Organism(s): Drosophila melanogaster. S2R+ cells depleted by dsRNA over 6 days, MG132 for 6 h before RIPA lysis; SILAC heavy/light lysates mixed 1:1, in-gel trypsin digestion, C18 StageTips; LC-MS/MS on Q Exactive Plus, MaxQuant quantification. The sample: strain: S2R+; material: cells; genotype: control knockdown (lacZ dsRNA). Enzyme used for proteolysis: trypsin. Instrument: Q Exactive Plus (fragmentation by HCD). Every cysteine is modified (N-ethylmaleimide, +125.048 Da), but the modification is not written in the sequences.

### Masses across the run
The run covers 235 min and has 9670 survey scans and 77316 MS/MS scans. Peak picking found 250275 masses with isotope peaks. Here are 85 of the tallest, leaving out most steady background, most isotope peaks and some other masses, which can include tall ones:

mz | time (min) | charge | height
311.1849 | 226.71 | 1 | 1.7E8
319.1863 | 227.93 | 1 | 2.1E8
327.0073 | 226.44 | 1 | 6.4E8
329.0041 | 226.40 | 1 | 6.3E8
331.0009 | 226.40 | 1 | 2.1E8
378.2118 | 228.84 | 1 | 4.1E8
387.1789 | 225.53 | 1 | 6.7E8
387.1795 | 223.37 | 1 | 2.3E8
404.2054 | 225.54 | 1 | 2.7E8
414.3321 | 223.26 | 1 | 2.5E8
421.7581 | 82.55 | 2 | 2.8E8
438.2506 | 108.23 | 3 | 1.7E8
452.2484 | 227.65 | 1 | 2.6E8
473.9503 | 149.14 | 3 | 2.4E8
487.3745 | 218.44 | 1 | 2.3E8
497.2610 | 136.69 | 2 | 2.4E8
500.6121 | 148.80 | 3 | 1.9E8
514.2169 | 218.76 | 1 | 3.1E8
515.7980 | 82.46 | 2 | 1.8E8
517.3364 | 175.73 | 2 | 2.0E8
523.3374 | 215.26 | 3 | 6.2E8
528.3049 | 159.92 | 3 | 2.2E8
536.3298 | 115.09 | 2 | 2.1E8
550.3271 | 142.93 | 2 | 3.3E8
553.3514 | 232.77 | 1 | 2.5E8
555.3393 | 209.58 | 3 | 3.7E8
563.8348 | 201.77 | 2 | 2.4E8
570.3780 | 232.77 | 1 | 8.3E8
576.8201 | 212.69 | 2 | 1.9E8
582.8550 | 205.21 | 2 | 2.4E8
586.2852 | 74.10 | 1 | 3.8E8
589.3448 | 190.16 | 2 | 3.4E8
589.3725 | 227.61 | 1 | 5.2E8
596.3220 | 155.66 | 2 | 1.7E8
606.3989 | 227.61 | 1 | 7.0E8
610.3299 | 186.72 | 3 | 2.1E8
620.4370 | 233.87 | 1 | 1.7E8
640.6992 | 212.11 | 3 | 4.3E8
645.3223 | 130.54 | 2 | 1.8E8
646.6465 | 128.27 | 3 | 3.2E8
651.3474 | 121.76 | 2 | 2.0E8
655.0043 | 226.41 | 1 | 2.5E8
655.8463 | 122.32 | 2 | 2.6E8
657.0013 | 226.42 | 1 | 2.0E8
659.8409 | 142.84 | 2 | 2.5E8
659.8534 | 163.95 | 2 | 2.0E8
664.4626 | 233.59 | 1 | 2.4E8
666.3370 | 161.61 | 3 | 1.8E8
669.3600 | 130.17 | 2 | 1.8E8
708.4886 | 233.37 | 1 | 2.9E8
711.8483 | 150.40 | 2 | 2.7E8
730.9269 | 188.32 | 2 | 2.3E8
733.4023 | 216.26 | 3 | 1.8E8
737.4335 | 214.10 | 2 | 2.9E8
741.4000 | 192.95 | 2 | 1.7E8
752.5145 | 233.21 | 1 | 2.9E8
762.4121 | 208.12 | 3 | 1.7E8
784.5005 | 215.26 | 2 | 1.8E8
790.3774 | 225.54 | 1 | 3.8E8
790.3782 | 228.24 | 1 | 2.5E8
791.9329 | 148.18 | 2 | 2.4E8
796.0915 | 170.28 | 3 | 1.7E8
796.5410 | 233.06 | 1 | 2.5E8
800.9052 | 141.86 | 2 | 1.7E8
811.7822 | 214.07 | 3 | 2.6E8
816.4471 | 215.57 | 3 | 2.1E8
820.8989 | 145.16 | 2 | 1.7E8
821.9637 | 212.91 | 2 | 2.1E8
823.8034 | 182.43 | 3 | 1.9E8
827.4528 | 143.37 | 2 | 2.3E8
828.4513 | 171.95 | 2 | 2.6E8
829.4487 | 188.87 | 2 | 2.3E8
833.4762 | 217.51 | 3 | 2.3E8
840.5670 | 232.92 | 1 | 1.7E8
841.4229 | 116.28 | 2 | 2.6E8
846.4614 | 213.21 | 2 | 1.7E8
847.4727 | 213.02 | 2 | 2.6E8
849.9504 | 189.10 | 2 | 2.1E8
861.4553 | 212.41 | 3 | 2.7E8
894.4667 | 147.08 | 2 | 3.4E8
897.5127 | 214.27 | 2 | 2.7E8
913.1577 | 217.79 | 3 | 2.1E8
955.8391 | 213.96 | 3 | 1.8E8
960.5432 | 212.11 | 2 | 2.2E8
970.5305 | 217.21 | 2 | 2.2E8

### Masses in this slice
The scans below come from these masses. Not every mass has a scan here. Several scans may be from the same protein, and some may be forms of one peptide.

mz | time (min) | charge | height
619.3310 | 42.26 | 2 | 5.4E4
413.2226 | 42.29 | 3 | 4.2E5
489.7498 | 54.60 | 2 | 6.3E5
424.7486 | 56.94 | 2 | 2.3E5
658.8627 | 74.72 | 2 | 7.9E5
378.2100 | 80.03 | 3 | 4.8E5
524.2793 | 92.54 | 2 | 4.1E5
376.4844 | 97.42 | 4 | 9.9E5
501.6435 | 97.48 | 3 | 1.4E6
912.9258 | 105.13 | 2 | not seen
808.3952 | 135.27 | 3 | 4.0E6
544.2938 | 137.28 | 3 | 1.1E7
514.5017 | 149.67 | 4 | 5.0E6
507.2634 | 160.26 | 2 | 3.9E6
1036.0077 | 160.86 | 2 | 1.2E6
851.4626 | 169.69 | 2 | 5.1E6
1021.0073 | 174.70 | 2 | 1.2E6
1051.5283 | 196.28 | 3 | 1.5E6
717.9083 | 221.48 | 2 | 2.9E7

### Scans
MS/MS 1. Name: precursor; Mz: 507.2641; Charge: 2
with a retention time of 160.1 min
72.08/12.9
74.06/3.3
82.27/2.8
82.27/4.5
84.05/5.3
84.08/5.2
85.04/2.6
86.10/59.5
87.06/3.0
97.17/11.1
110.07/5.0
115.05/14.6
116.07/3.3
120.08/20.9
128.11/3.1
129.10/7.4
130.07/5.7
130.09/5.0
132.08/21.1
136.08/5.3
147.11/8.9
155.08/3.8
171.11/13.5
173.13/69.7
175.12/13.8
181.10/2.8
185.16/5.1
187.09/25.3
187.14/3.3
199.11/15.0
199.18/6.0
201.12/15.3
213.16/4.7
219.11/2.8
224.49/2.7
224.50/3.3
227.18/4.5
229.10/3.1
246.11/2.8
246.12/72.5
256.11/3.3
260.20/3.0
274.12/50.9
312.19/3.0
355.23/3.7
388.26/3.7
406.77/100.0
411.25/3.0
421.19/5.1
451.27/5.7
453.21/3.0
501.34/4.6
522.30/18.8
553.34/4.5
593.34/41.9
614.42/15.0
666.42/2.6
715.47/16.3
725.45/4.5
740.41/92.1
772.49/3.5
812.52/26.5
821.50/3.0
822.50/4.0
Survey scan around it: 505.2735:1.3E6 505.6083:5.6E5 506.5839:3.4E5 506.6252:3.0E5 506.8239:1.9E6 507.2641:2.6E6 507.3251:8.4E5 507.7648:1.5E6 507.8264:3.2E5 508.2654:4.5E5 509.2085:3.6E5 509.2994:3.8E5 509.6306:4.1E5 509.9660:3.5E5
Call: SWFAAYIR (prob. 0.99)
Annotation: 86.10 imm L/I | 120.08 imm F | 136.08 imm Y | 175.12 y1 | 219.11 int(FA) | 246.12 a2 | 256.11 b2-H2O | 274.12 b2 | 421.19 b3 | 451.27 y3 | 453.21 int(FAAY) | 522.30 y4 | 593.34 y5 | 740.41 y6
Looks chimeric with: SLPTLLQLK (2+, m/z 506.82): 147.11 y1 | 201.12 b2 | 260.20 y2 | 388.26 y3 | 501.34 y4 | 614.42 y5 | 715.47 y6 | 812.52 y7

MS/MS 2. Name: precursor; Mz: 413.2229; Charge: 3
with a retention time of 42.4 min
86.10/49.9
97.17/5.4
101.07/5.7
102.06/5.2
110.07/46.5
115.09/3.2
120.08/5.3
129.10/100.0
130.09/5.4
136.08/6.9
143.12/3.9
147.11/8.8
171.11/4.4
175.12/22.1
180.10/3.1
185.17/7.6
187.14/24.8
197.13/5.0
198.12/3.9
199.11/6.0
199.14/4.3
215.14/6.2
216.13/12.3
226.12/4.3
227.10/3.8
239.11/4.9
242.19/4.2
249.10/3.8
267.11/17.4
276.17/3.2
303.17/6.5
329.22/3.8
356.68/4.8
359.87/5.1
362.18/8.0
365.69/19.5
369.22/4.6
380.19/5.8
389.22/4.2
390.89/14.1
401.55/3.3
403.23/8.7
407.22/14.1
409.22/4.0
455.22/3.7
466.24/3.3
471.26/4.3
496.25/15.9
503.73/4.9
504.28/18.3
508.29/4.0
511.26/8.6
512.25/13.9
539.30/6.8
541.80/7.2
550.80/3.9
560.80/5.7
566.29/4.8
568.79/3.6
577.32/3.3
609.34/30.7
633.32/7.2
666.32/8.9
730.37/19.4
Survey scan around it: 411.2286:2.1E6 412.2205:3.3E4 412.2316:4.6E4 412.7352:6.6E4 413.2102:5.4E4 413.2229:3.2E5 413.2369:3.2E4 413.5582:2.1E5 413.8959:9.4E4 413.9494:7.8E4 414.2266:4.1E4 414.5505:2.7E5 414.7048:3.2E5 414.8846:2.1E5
Call: HELKPETLDR (prob. 0.99)
Annotation: 86.10 imm L/I | 102.06 imm E | 110.07 imm H | 175.12 y1 | 187.14 int(TL-CO) | 197.13 int(TL-H2O) | 199.11 int(PE-CO) | 215.14 int(TL) | 227.10 int(PE) | 239.11 a2 | 242.19 int(LK) | 249.10 b2-H2O | 267.11 b2 | 303.17 b5 2+ | 356.68 y6-H2O 2+ | 362.18 b3-H2O | 365.69 y6 2+ | 380.19 b3 | 403.23 y3 | 407.22 p-H2O 3+ | 409.22 b7-H2O 2+ | 504.28 y4 | 508.29 b4 | 541.80 y9-H2O 2+ | 550.80 y9 2+ | 633.32 y5 | 730.37 y6

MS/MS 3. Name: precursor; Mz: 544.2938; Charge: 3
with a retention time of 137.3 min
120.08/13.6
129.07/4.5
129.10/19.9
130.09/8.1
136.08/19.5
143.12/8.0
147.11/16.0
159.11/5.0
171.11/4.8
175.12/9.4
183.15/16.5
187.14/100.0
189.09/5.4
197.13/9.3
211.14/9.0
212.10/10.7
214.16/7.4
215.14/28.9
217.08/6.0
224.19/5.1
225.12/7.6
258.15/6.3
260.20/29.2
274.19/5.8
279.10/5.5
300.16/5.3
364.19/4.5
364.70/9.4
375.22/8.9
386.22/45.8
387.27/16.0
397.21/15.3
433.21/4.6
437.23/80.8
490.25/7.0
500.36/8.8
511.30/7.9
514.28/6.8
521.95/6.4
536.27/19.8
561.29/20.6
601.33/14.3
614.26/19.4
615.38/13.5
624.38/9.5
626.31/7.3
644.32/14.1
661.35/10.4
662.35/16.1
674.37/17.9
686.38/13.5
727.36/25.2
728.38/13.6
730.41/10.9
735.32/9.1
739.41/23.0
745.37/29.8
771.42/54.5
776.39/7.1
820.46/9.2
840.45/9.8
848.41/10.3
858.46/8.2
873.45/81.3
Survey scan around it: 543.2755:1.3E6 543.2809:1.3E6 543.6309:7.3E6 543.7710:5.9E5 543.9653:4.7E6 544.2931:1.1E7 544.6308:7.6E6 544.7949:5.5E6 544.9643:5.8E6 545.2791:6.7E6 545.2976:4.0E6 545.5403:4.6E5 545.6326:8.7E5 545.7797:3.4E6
Call: unknown

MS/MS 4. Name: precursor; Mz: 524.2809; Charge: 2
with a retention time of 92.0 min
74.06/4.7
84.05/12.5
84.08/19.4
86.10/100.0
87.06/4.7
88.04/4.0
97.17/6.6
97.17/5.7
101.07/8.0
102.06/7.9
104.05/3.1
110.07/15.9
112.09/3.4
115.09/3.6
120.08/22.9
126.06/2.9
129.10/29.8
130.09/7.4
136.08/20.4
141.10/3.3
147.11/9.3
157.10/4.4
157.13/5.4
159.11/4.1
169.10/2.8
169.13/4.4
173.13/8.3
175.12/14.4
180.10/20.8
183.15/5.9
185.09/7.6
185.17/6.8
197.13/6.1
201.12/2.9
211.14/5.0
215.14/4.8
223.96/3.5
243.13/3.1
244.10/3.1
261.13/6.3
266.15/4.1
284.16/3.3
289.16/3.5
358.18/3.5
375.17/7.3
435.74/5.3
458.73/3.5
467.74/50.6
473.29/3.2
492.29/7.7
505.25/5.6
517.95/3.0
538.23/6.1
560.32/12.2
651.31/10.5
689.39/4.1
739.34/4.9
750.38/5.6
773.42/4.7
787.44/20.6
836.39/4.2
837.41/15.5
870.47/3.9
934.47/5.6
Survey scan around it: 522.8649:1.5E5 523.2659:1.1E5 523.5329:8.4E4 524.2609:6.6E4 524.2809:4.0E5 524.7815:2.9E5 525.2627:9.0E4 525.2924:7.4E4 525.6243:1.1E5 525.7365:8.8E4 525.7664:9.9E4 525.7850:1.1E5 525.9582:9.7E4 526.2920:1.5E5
Call: LM(+15.99)NLSALGGR (prob. 0.70); IPSVLEM(+15.99)SR (prob. 0.15)
More than one sequence is compatible with the scan.
Annotation for the first candidate: 86.10 imm L/I | 87.06 imm N | 104.05 imm M | 112.09 imm R-NH3 | 175.12 y1 | 197.13 b2-CH4SO | 261.13 b2 | 289.16 y3 | 375.17 b3 | 458.73 y9-H2O 2+ | 473.29 y5 | 492.29 p-CH4SO 2+ | 560.32 y6 | 787.44 y8

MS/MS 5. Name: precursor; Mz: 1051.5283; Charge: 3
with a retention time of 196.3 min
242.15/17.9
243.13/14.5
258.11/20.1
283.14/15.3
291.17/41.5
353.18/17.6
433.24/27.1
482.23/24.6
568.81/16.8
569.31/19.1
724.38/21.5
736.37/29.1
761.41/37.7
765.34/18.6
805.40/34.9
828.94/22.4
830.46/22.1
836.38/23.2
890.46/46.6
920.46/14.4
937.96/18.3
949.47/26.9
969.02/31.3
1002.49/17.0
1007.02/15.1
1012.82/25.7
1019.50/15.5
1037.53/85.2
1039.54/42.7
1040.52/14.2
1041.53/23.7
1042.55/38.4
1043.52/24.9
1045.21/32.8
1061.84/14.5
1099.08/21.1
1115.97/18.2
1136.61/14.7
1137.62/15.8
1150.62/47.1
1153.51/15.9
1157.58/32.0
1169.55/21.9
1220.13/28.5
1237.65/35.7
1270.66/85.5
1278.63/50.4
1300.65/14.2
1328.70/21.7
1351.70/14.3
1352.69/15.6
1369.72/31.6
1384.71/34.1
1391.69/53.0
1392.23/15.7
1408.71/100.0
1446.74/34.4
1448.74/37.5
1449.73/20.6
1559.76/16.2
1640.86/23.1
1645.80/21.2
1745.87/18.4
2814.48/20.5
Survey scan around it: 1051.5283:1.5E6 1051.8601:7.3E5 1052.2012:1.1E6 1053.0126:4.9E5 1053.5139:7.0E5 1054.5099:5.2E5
Call: ISELNTIRDDINSSSVGNSLFENTLNTAK (prob. 0.98)
Annotation: 243.13 int(EL) | 433.24 y4 | 736.37 b13 2+ | 761.41 y7 | 890.46 y8 | 949.47 b18-H2O 2+ | 1019.50 y9-H2O | 1037.53 y9 | 1042.55 b9 | 1150.62 y10 | 1157.58 b10 | 1237.65 y11 | 1270.66 b11 | 1351.70 y12 | 1352.69 y12 isotope | 1384.71 b12 | 1391.69 y13-NH3 | 1408.71 y13 | 1645.80 b15

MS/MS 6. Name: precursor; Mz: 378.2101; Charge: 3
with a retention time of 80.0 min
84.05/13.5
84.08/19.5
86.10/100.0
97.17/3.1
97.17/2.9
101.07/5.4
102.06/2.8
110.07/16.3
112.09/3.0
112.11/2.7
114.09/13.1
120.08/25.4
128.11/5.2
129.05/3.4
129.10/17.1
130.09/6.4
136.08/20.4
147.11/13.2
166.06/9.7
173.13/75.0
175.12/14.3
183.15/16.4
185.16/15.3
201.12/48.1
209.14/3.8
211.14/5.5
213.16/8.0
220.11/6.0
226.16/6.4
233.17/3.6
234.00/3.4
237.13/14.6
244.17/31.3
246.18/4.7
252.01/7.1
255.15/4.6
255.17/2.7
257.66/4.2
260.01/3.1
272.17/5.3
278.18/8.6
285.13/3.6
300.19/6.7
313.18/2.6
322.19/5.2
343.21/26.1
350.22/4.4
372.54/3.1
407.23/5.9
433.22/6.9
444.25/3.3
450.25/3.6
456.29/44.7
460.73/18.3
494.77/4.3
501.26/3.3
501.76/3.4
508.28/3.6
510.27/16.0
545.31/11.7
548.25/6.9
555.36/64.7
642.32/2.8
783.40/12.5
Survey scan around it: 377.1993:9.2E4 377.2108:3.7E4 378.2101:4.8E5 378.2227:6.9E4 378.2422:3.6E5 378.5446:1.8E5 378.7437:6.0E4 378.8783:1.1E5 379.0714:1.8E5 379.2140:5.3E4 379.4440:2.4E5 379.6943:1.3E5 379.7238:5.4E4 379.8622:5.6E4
Call: LVHFQTYPK (prob. 0.99)
Annotation: 84.05 imm Q-NH3 | 84.08 imm K-NH3 | 86.10 imm L/I | 101.07 imm Q | 110.07 imm H | 120.08 imm F | 129.10 y1-H2O | 130.09 y1-NH3 | 136.08 imm Y | 147.11 y1 | 185.16 a2 | 213.16 b2 | 226.16 y2-H2O | 244.17 y2 | 313.18 b5 2+ | 350.22 b3 | 372.54 p-NH3 3+ | 407.23 y3 | 460.73 y7 2+ | 501.26 y8-H2O 2+ | 501.76 y8-NH3 2+ | 508.28 y4 | 510.27 y8 2+ | 783.40 y6

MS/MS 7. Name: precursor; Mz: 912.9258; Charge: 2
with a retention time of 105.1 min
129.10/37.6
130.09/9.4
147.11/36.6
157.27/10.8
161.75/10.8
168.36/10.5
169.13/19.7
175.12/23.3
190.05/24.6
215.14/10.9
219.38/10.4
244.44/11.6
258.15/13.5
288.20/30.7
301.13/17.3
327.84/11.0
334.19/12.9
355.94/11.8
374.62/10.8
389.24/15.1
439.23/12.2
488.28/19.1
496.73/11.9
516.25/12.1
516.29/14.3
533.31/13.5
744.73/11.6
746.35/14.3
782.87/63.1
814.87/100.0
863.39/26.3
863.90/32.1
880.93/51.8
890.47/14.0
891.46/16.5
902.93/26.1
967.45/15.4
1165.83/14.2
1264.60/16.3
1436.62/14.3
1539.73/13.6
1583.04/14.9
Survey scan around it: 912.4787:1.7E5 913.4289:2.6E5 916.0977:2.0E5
Call: none found

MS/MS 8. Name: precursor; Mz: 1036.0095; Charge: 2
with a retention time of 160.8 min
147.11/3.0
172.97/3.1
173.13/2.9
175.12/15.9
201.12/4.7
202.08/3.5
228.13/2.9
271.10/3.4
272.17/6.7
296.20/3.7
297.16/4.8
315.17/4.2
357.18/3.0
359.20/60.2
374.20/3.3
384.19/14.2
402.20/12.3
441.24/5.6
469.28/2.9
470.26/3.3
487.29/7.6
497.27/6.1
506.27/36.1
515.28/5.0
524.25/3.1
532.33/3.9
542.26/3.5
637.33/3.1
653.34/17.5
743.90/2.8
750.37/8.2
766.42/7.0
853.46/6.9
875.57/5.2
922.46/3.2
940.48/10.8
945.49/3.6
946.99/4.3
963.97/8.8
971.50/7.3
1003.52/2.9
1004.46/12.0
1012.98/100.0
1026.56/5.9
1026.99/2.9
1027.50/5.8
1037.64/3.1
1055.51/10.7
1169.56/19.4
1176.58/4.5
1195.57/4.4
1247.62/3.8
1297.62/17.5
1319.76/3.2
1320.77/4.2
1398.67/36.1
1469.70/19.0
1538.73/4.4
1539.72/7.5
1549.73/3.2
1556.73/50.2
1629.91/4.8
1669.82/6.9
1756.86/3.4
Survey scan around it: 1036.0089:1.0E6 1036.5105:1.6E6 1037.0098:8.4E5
Call: LSNSLSATQNDSSLFFPSR (prob. 0.99)
Annotation: 173.13 a2 | 175.12 y1 | 201.12 b2 | 202.08 int(SN) | 297.16 b3-H2O | 315.17 b3 | 359.20 y3 | 374.20 a4 | 384.19 b4-H2O | 402.20 b4 | 487.29 a5 | 497.27 b5-H2O | 506.27 y4 | 515.28 b5 | 653.34 y5 | 766.42 y6 | 853.46 y7 | 940.48 y8 | 1027.50 p-NH3 2+ | 1055.51 y9 | 1169.56 y10 | 1297.62 y11 | 1398.67 y12 | 1469.70 y13 | 1538.73 y14-H2O | 1539.72 y14-NH3 | 1556.73 y14 | 1669.82 y15 | 1756.86 y16

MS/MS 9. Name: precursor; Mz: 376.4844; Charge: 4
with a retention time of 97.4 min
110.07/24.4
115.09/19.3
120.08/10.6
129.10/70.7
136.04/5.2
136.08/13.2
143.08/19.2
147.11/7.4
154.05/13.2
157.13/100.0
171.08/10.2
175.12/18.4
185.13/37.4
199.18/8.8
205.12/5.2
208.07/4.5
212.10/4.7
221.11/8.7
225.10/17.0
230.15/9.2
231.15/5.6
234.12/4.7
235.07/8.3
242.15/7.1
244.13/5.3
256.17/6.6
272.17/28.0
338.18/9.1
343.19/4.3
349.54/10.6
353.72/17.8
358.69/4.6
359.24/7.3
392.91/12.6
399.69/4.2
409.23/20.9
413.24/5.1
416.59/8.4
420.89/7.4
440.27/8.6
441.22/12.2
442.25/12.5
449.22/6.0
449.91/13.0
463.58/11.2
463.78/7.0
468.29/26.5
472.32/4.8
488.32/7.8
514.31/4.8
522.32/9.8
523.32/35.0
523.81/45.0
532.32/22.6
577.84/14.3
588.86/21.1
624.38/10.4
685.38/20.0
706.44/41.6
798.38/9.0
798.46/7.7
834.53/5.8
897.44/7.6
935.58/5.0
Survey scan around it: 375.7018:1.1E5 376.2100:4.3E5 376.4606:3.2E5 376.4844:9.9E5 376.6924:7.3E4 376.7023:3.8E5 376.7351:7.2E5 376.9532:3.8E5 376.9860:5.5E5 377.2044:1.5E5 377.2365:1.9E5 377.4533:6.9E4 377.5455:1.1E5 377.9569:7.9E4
Call: ALAAIQTKPHLAIR (prob. 0.99)
Annotation: 110.07 imm H | 115.09 int(AA-CO) | 143.08 int(AA) | 157.13 a2 | 175.12 y1 | 185.13 b2 | 230.15 int(TK) | 242.15 int(IQ) | 256.17 b3 | 353.72 y6 2+ | 359.24 y3 | 392.91 y10 3+ | 416.59 y11 3+ | 440.27 y12 3+ | 468.29 y8 2+ | 472.32 y4 | 523.32 y9-H2O 2+ | 523.81 y9-NH3 2+ | 532.32 y9 2+ | 588.86 y10 2+ | 624.38 y11 2+ | 706.44 y6 | 834.53 y7 | 935.58 y8

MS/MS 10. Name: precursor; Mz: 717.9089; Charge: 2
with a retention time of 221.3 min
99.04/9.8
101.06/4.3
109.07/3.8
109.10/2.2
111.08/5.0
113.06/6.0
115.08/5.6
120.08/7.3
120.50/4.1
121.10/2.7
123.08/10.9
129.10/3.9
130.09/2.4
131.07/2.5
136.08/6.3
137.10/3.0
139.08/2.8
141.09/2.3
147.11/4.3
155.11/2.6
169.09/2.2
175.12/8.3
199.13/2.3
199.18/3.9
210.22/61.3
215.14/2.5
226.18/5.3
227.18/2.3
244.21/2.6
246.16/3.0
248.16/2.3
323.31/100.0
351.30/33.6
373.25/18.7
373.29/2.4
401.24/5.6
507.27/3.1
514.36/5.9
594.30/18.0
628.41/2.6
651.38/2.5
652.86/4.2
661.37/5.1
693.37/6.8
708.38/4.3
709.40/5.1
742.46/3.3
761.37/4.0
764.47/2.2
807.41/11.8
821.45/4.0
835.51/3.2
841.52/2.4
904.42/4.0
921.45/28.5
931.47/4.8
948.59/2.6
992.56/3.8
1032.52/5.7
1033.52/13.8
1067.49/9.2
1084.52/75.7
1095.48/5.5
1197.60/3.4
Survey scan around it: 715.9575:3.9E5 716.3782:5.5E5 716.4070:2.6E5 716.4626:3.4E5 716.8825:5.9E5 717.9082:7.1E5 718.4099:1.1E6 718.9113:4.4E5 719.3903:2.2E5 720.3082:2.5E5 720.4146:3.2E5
Call: no confident match

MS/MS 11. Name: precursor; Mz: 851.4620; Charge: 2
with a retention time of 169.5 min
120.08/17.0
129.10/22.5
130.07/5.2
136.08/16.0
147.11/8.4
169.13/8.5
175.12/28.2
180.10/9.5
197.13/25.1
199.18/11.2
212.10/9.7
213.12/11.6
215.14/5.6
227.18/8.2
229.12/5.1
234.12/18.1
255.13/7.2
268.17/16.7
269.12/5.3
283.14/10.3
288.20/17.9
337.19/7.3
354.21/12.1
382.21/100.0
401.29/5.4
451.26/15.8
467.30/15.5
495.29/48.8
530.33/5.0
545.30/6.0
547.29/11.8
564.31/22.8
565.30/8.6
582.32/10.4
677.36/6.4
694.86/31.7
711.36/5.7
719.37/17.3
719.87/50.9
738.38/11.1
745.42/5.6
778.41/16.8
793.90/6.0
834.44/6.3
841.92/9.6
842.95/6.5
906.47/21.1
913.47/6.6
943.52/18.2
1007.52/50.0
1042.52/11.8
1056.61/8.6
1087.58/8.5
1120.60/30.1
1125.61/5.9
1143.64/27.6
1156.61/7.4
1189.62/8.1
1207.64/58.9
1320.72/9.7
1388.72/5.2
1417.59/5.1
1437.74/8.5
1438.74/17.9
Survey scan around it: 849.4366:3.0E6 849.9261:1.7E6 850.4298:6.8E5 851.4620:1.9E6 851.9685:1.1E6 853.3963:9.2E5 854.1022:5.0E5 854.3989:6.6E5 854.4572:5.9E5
Call: IISPGFGDGLSISPSVR (prob. 0.90)
Annotation: 120.08 imm F | 175.12 y1 | 199.18 a2 | 227.18 b2 | 545.30 y5 | 694.86 y14 2+ | 738.38 y15 2+ | 745.42 y7 | 842.95 p-NH3 2+ | 1087.58 y11 | 1388.72 y14

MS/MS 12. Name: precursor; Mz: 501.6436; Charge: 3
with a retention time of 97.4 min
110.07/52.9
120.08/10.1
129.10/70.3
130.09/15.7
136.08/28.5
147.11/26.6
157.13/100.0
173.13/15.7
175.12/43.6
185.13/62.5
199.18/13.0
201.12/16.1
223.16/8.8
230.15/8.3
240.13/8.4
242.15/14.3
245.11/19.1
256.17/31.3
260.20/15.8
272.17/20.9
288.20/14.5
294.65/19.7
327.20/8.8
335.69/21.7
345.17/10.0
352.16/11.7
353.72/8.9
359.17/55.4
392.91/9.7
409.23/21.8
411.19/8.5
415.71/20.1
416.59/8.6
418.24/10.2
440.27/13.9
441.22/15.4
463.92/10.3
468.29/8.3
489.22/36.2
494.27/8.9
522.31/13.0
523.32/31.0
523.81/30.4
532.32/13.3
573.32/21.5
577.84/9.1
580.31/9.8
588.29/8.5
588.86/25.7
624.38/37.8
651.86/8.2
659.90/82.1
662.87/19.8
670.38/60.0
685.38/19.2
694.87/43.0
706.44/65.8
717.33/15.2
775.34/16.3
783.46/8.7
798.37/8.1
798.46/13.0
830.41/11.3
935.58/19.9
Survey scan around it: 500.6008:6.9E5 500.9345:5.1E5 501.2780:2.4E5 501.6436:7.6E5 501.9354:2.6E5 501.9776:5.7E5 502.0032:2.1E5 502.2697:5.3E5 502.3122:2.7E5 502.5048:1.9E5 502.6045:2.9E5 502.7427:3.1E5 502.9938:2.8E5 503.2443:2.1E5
The same neutral mass as scan 9, at another charge and at about the same time. The peaks in common include that scan's y6 2+, y8, y8 2+, y9 2+, y10 2+, y11 2+, y11 3+ and y12 3+.
Call: ALAAIQTKPHLAIR (prob. 0.99)
Annotation: 110.07 imm H | 157.13 a2 | 175.12 y1 | 185.13 b2 | 230.15 int(TK) | 242.15 int(IQ) | 256.17 b3 | 288.20 y2 | 327.20 b4 | 353.72 y6 2+ | 416.59 y11 3+ | 440.27 y12 3+ | 468.29 y8 2+ | 523.32 y9-H2O 2+ | 523.81 y9-NH3 2+ | 532.32 y9 2+ | 588.86 y10 2+ | 624.38 y11 2+ | 659.90 y12 2+ | 706.44 y6 | 935.58 y8

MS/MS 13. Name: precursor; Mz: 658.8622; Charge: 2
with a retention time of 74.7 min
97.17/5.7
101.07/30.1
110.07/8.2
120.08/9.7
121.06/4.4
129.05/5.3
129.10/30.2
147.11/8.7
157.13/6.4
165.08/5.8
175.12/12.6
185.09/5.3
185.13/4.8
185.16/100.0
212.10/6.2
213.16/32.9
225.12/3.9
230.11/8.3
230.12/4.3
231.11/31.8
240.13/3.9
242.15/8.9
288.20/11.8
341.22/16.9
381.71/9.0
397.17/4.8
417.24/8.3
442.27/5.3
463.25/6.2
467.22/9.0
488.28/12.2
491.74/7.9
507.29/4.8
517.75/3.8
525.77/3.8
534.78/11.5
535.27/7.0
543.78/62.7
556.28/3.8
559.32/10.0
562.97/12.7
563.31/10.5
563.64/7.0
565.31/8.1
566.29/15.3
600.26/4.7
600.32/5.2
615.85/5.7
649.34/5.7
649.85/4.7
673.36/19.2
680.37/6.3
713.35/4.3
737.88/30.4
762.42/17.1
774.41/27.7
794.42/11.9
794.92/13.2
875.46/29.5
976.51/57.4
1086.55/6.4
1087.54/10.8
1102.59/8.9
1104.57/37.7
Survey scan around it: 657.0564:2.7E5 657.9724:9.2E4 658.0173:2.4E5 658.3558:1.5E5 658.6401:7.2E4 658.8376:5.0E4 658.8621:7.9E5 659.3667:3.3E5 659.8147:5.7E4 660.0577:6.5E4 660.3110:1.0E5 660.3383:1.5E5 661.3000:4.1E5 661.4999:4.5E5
Call: VIQTTTNAAELR (prob. 0.99)
Annotation: 101.07 imm Q | 175.12 y1 | 185.16 a2 | 212.10 int(QT-H2O) | 213.16 b2 | 230.11 int(QT) | 242.15 int(IQ) | 288.20 y2 | 341.22 b3 | 417.24 y3 | 442.27 b4 | 488.28 y4 | 543.78 y10-H2O 2+ | 559.32 y5 | 600.32 y11-H2O 2+ | 673.36 y6 | 774.41 y7 | 875.46 y8 | 976.51 y9 | 1086.55 y10-H2O | 1087.54 y10-NH3 | 1104.57 y10

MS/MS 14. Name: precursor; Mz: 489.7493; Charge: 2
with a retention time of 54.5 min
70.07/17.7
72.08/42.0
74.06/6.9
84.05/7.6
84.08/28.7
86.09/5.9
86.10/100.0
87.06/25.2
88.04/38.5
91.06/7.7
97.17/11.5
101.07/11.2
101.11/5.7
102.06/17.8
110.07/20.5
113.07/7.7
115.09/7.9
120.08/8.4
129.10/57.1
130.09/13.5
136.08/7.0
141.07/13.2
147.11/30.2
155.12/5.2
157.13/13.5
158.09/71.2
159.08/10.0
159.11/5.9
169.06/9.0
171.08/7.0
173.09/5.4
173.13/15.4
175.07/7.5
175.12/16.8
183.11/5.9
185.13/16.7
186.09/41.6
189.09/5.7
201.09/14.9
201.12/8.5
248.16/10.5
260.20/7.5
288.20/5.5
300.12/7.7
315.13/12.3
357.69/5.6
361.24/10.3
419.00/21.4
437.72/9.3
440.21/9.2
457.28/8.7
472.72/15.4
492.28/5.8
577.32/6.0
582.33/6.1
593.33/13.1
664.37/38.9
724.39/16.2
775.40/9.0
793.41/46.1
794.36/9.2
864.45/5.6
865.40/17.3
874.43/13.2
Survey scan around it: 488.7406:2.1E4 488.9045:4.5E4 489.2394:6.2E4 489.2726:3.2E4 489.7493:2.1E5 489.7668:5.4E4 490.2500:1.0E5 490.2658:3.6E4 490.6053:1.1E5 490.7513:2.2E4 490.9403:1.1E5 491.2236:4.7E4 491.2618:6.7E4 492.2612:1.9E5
Call: NAEATMTIK (prob. 0.99)
Annotation: 74.06 imm T | 84.05 imm E-H2O | 84.08 imm K-NH3 | 86.10 imm L/I | 87.06 a1 | 101.11 imm K | 102.06 imm E | 129.10 y1-H2O | 130.09 y1-NH3 | 147.11 y1 | 158.09 a2 | 169.06 b2-NH3 | 173.09 int(AT) | 186.09 b2 | 201.09 int(AE) | 260.20 y2 | 315.13 b3 | 361.24 y3 | 492.28 y4 | 593.33 y5 | 664.37 y6 | 775.40 y7-H2O | 793.41 y7 | 864.45 y8

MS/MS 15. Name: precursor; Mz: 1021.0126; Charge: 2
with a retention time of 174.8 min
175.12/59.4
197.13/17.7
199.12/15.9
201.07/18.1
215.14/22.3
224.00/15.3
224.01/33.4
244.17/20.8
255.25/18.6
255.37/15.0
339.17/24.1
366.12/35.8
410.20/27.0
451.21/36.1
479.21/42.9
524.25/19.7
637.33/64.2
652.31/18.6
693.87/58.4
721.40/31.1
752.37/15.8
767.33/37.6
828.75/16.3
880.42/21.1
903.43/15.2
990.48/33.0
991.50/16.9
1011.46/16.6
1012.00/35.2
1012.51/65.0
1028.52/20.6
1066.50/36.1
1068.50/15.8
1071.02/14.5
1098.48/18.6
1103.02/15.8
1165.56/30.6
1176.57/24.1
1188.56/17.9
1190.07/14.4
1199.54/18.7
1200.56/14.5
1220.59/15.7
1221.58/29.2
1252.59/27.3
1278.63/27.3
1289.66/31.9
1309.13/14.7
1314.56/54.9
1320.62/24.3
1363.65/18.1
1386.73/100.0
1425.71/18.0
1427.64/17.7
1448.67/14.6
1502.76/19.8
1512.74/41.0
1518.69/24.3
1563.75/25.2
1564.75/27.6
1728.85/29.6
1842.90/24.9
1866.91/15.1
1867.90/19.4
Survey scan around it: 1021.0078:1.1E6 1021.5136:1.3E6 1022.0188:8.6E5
Call: unknown

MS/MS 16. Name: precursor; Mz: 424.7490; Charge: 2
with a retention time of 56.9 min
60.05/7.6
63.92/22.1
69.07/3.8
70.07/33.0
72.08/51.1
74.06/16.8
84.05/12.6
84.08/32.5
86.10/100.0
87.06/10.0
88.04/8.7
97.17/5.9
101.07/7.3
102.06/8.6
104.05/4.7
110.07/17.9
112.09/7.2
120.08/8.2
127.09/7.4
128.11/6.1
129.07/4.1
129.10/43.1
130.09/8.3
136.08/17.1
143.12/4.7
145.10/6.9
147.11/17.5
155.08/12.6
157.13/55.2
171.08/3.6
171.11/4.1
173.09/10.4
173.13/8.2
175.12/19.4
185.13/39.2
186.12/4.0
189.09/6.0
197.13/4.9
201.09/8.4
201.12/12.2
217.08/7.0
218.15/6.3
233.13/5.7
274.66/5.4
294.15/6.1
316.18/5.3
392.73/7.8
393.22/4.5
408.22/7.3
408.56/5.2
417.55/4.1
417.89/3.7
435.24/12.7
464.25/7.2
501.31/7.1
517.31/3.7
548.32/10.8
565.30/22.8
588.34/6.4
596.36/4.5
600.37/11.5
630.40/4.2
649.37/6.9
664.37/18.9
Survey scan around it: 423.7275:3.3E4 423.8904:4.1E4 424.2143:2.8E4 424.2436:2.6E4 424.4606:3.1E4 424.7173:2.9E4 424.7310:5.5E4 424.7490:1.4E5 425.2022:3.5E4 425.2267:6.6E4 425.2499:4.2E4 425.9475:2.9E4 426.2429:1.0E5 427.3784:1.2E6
Call: ALVTAVM(+15.99)K (prob. 0.99)
Annotation: 72.08 imm V | 74.06 imm T | 84.08 imm K-NH3 | 86.10 imm L/I | 104.05 imm M | 129.10 y1-H2O | 130.09 y1-NH3 | 147.11 y1 | 157.13 a2 | 185.13 b2 | 294.15 y2 | 393.22 y3 | 464.25 y4 | 501.31 y5-CH4SO | 565.30 y5 | 600.37 y6-CH4SO | 664.37 y6

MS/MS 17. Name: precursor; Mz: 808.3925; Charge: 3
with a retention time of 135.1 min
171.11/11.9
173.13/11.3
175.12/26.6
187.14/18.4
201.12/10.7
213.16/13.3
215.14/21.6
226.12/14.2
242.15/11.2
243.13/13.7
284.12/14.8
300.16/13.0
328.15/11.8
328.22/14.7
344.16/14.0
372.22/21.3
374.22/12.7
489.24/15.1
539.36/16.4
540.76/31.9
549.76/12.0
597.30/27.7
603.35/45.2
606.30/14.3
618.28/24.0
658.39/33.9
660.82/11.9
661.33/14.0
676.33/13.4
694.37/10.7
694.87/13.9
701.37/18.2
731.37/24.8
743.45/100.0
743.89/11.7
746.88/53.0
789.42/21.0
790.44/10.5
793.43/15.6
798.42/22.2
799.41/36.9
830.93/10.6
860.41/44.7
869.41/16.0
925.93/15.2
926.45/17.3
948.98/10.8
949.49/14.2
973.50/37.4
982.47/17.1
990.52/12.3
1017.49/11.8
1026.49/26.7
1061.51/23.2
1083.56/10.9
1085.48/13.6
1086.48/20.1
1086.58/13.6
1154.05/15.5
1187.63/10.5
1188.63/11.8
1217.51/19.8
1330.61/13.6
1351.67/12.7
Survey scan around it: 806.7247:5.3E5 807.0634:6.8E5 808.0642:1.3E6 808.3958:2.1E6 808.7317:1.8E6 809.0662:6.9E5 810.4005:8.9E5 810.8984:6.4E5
Call: unidentified

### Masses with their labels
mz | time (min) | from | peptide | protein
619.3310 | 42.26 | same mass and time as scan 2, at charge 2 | HELKPETLDR | IntS2
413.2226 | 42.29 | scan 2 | HELKPETLDR | IntS2
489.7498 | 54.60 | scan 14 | NAEATMTIK | Uncharacterized protein, isoform F (M9PBR6)
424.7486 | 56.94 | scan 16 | ALVTAVM(+15.99)K | IntS2
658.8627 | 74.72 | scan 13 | VIQTTTNAAELR | IntS2
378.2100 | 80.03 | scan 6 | LVHFQTYPK | IntS2
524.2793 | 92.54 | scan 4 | LM(+15.99)NLSALGGR (uncertain) | IntS2, if the peptide is right
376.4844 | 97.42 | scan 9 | ALAAIQTKPHLAIR | IntS2
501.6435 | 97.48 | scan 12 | ALAAIQTKPHLAIR | IntS2
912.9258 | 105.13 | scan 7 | unlabelled | -
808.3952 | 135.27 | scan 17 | unlabelled | -
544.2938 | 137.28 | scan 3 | unlabelled | -
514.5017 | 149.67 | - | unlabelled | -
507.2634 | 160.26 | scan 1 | SWFAAYIR | IntS2
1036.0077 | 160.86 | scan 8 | LSNSLSATQNDSSLFFPSR | unk
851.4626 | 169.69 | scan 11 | IISPGFGDGLSISPSVR | unk
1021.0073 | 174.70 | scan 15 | unlabelled | -
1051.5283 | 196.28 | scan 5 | ISELNTIRDDINSSSVGNSLFENTLNTAK | unk
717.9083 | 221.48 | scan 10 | unlabelled | -

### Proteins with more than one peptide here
- Scans 1, 2, 6, 9, 12, 13 and 16: 6 peptides of Integrator complex subunit 2 (IntS2, Q9VX31). These scans cover residues 289-296, 317-328, 707-730, 935-943 and 1093-1100 of its 1105 residues. Scan 4 may belong here too.
- Scans 5, 8 and 11: 3 peptides of RING finger protein unkempt (unk, Q86B79). These scans cover residues 380-444 of its 599 residues.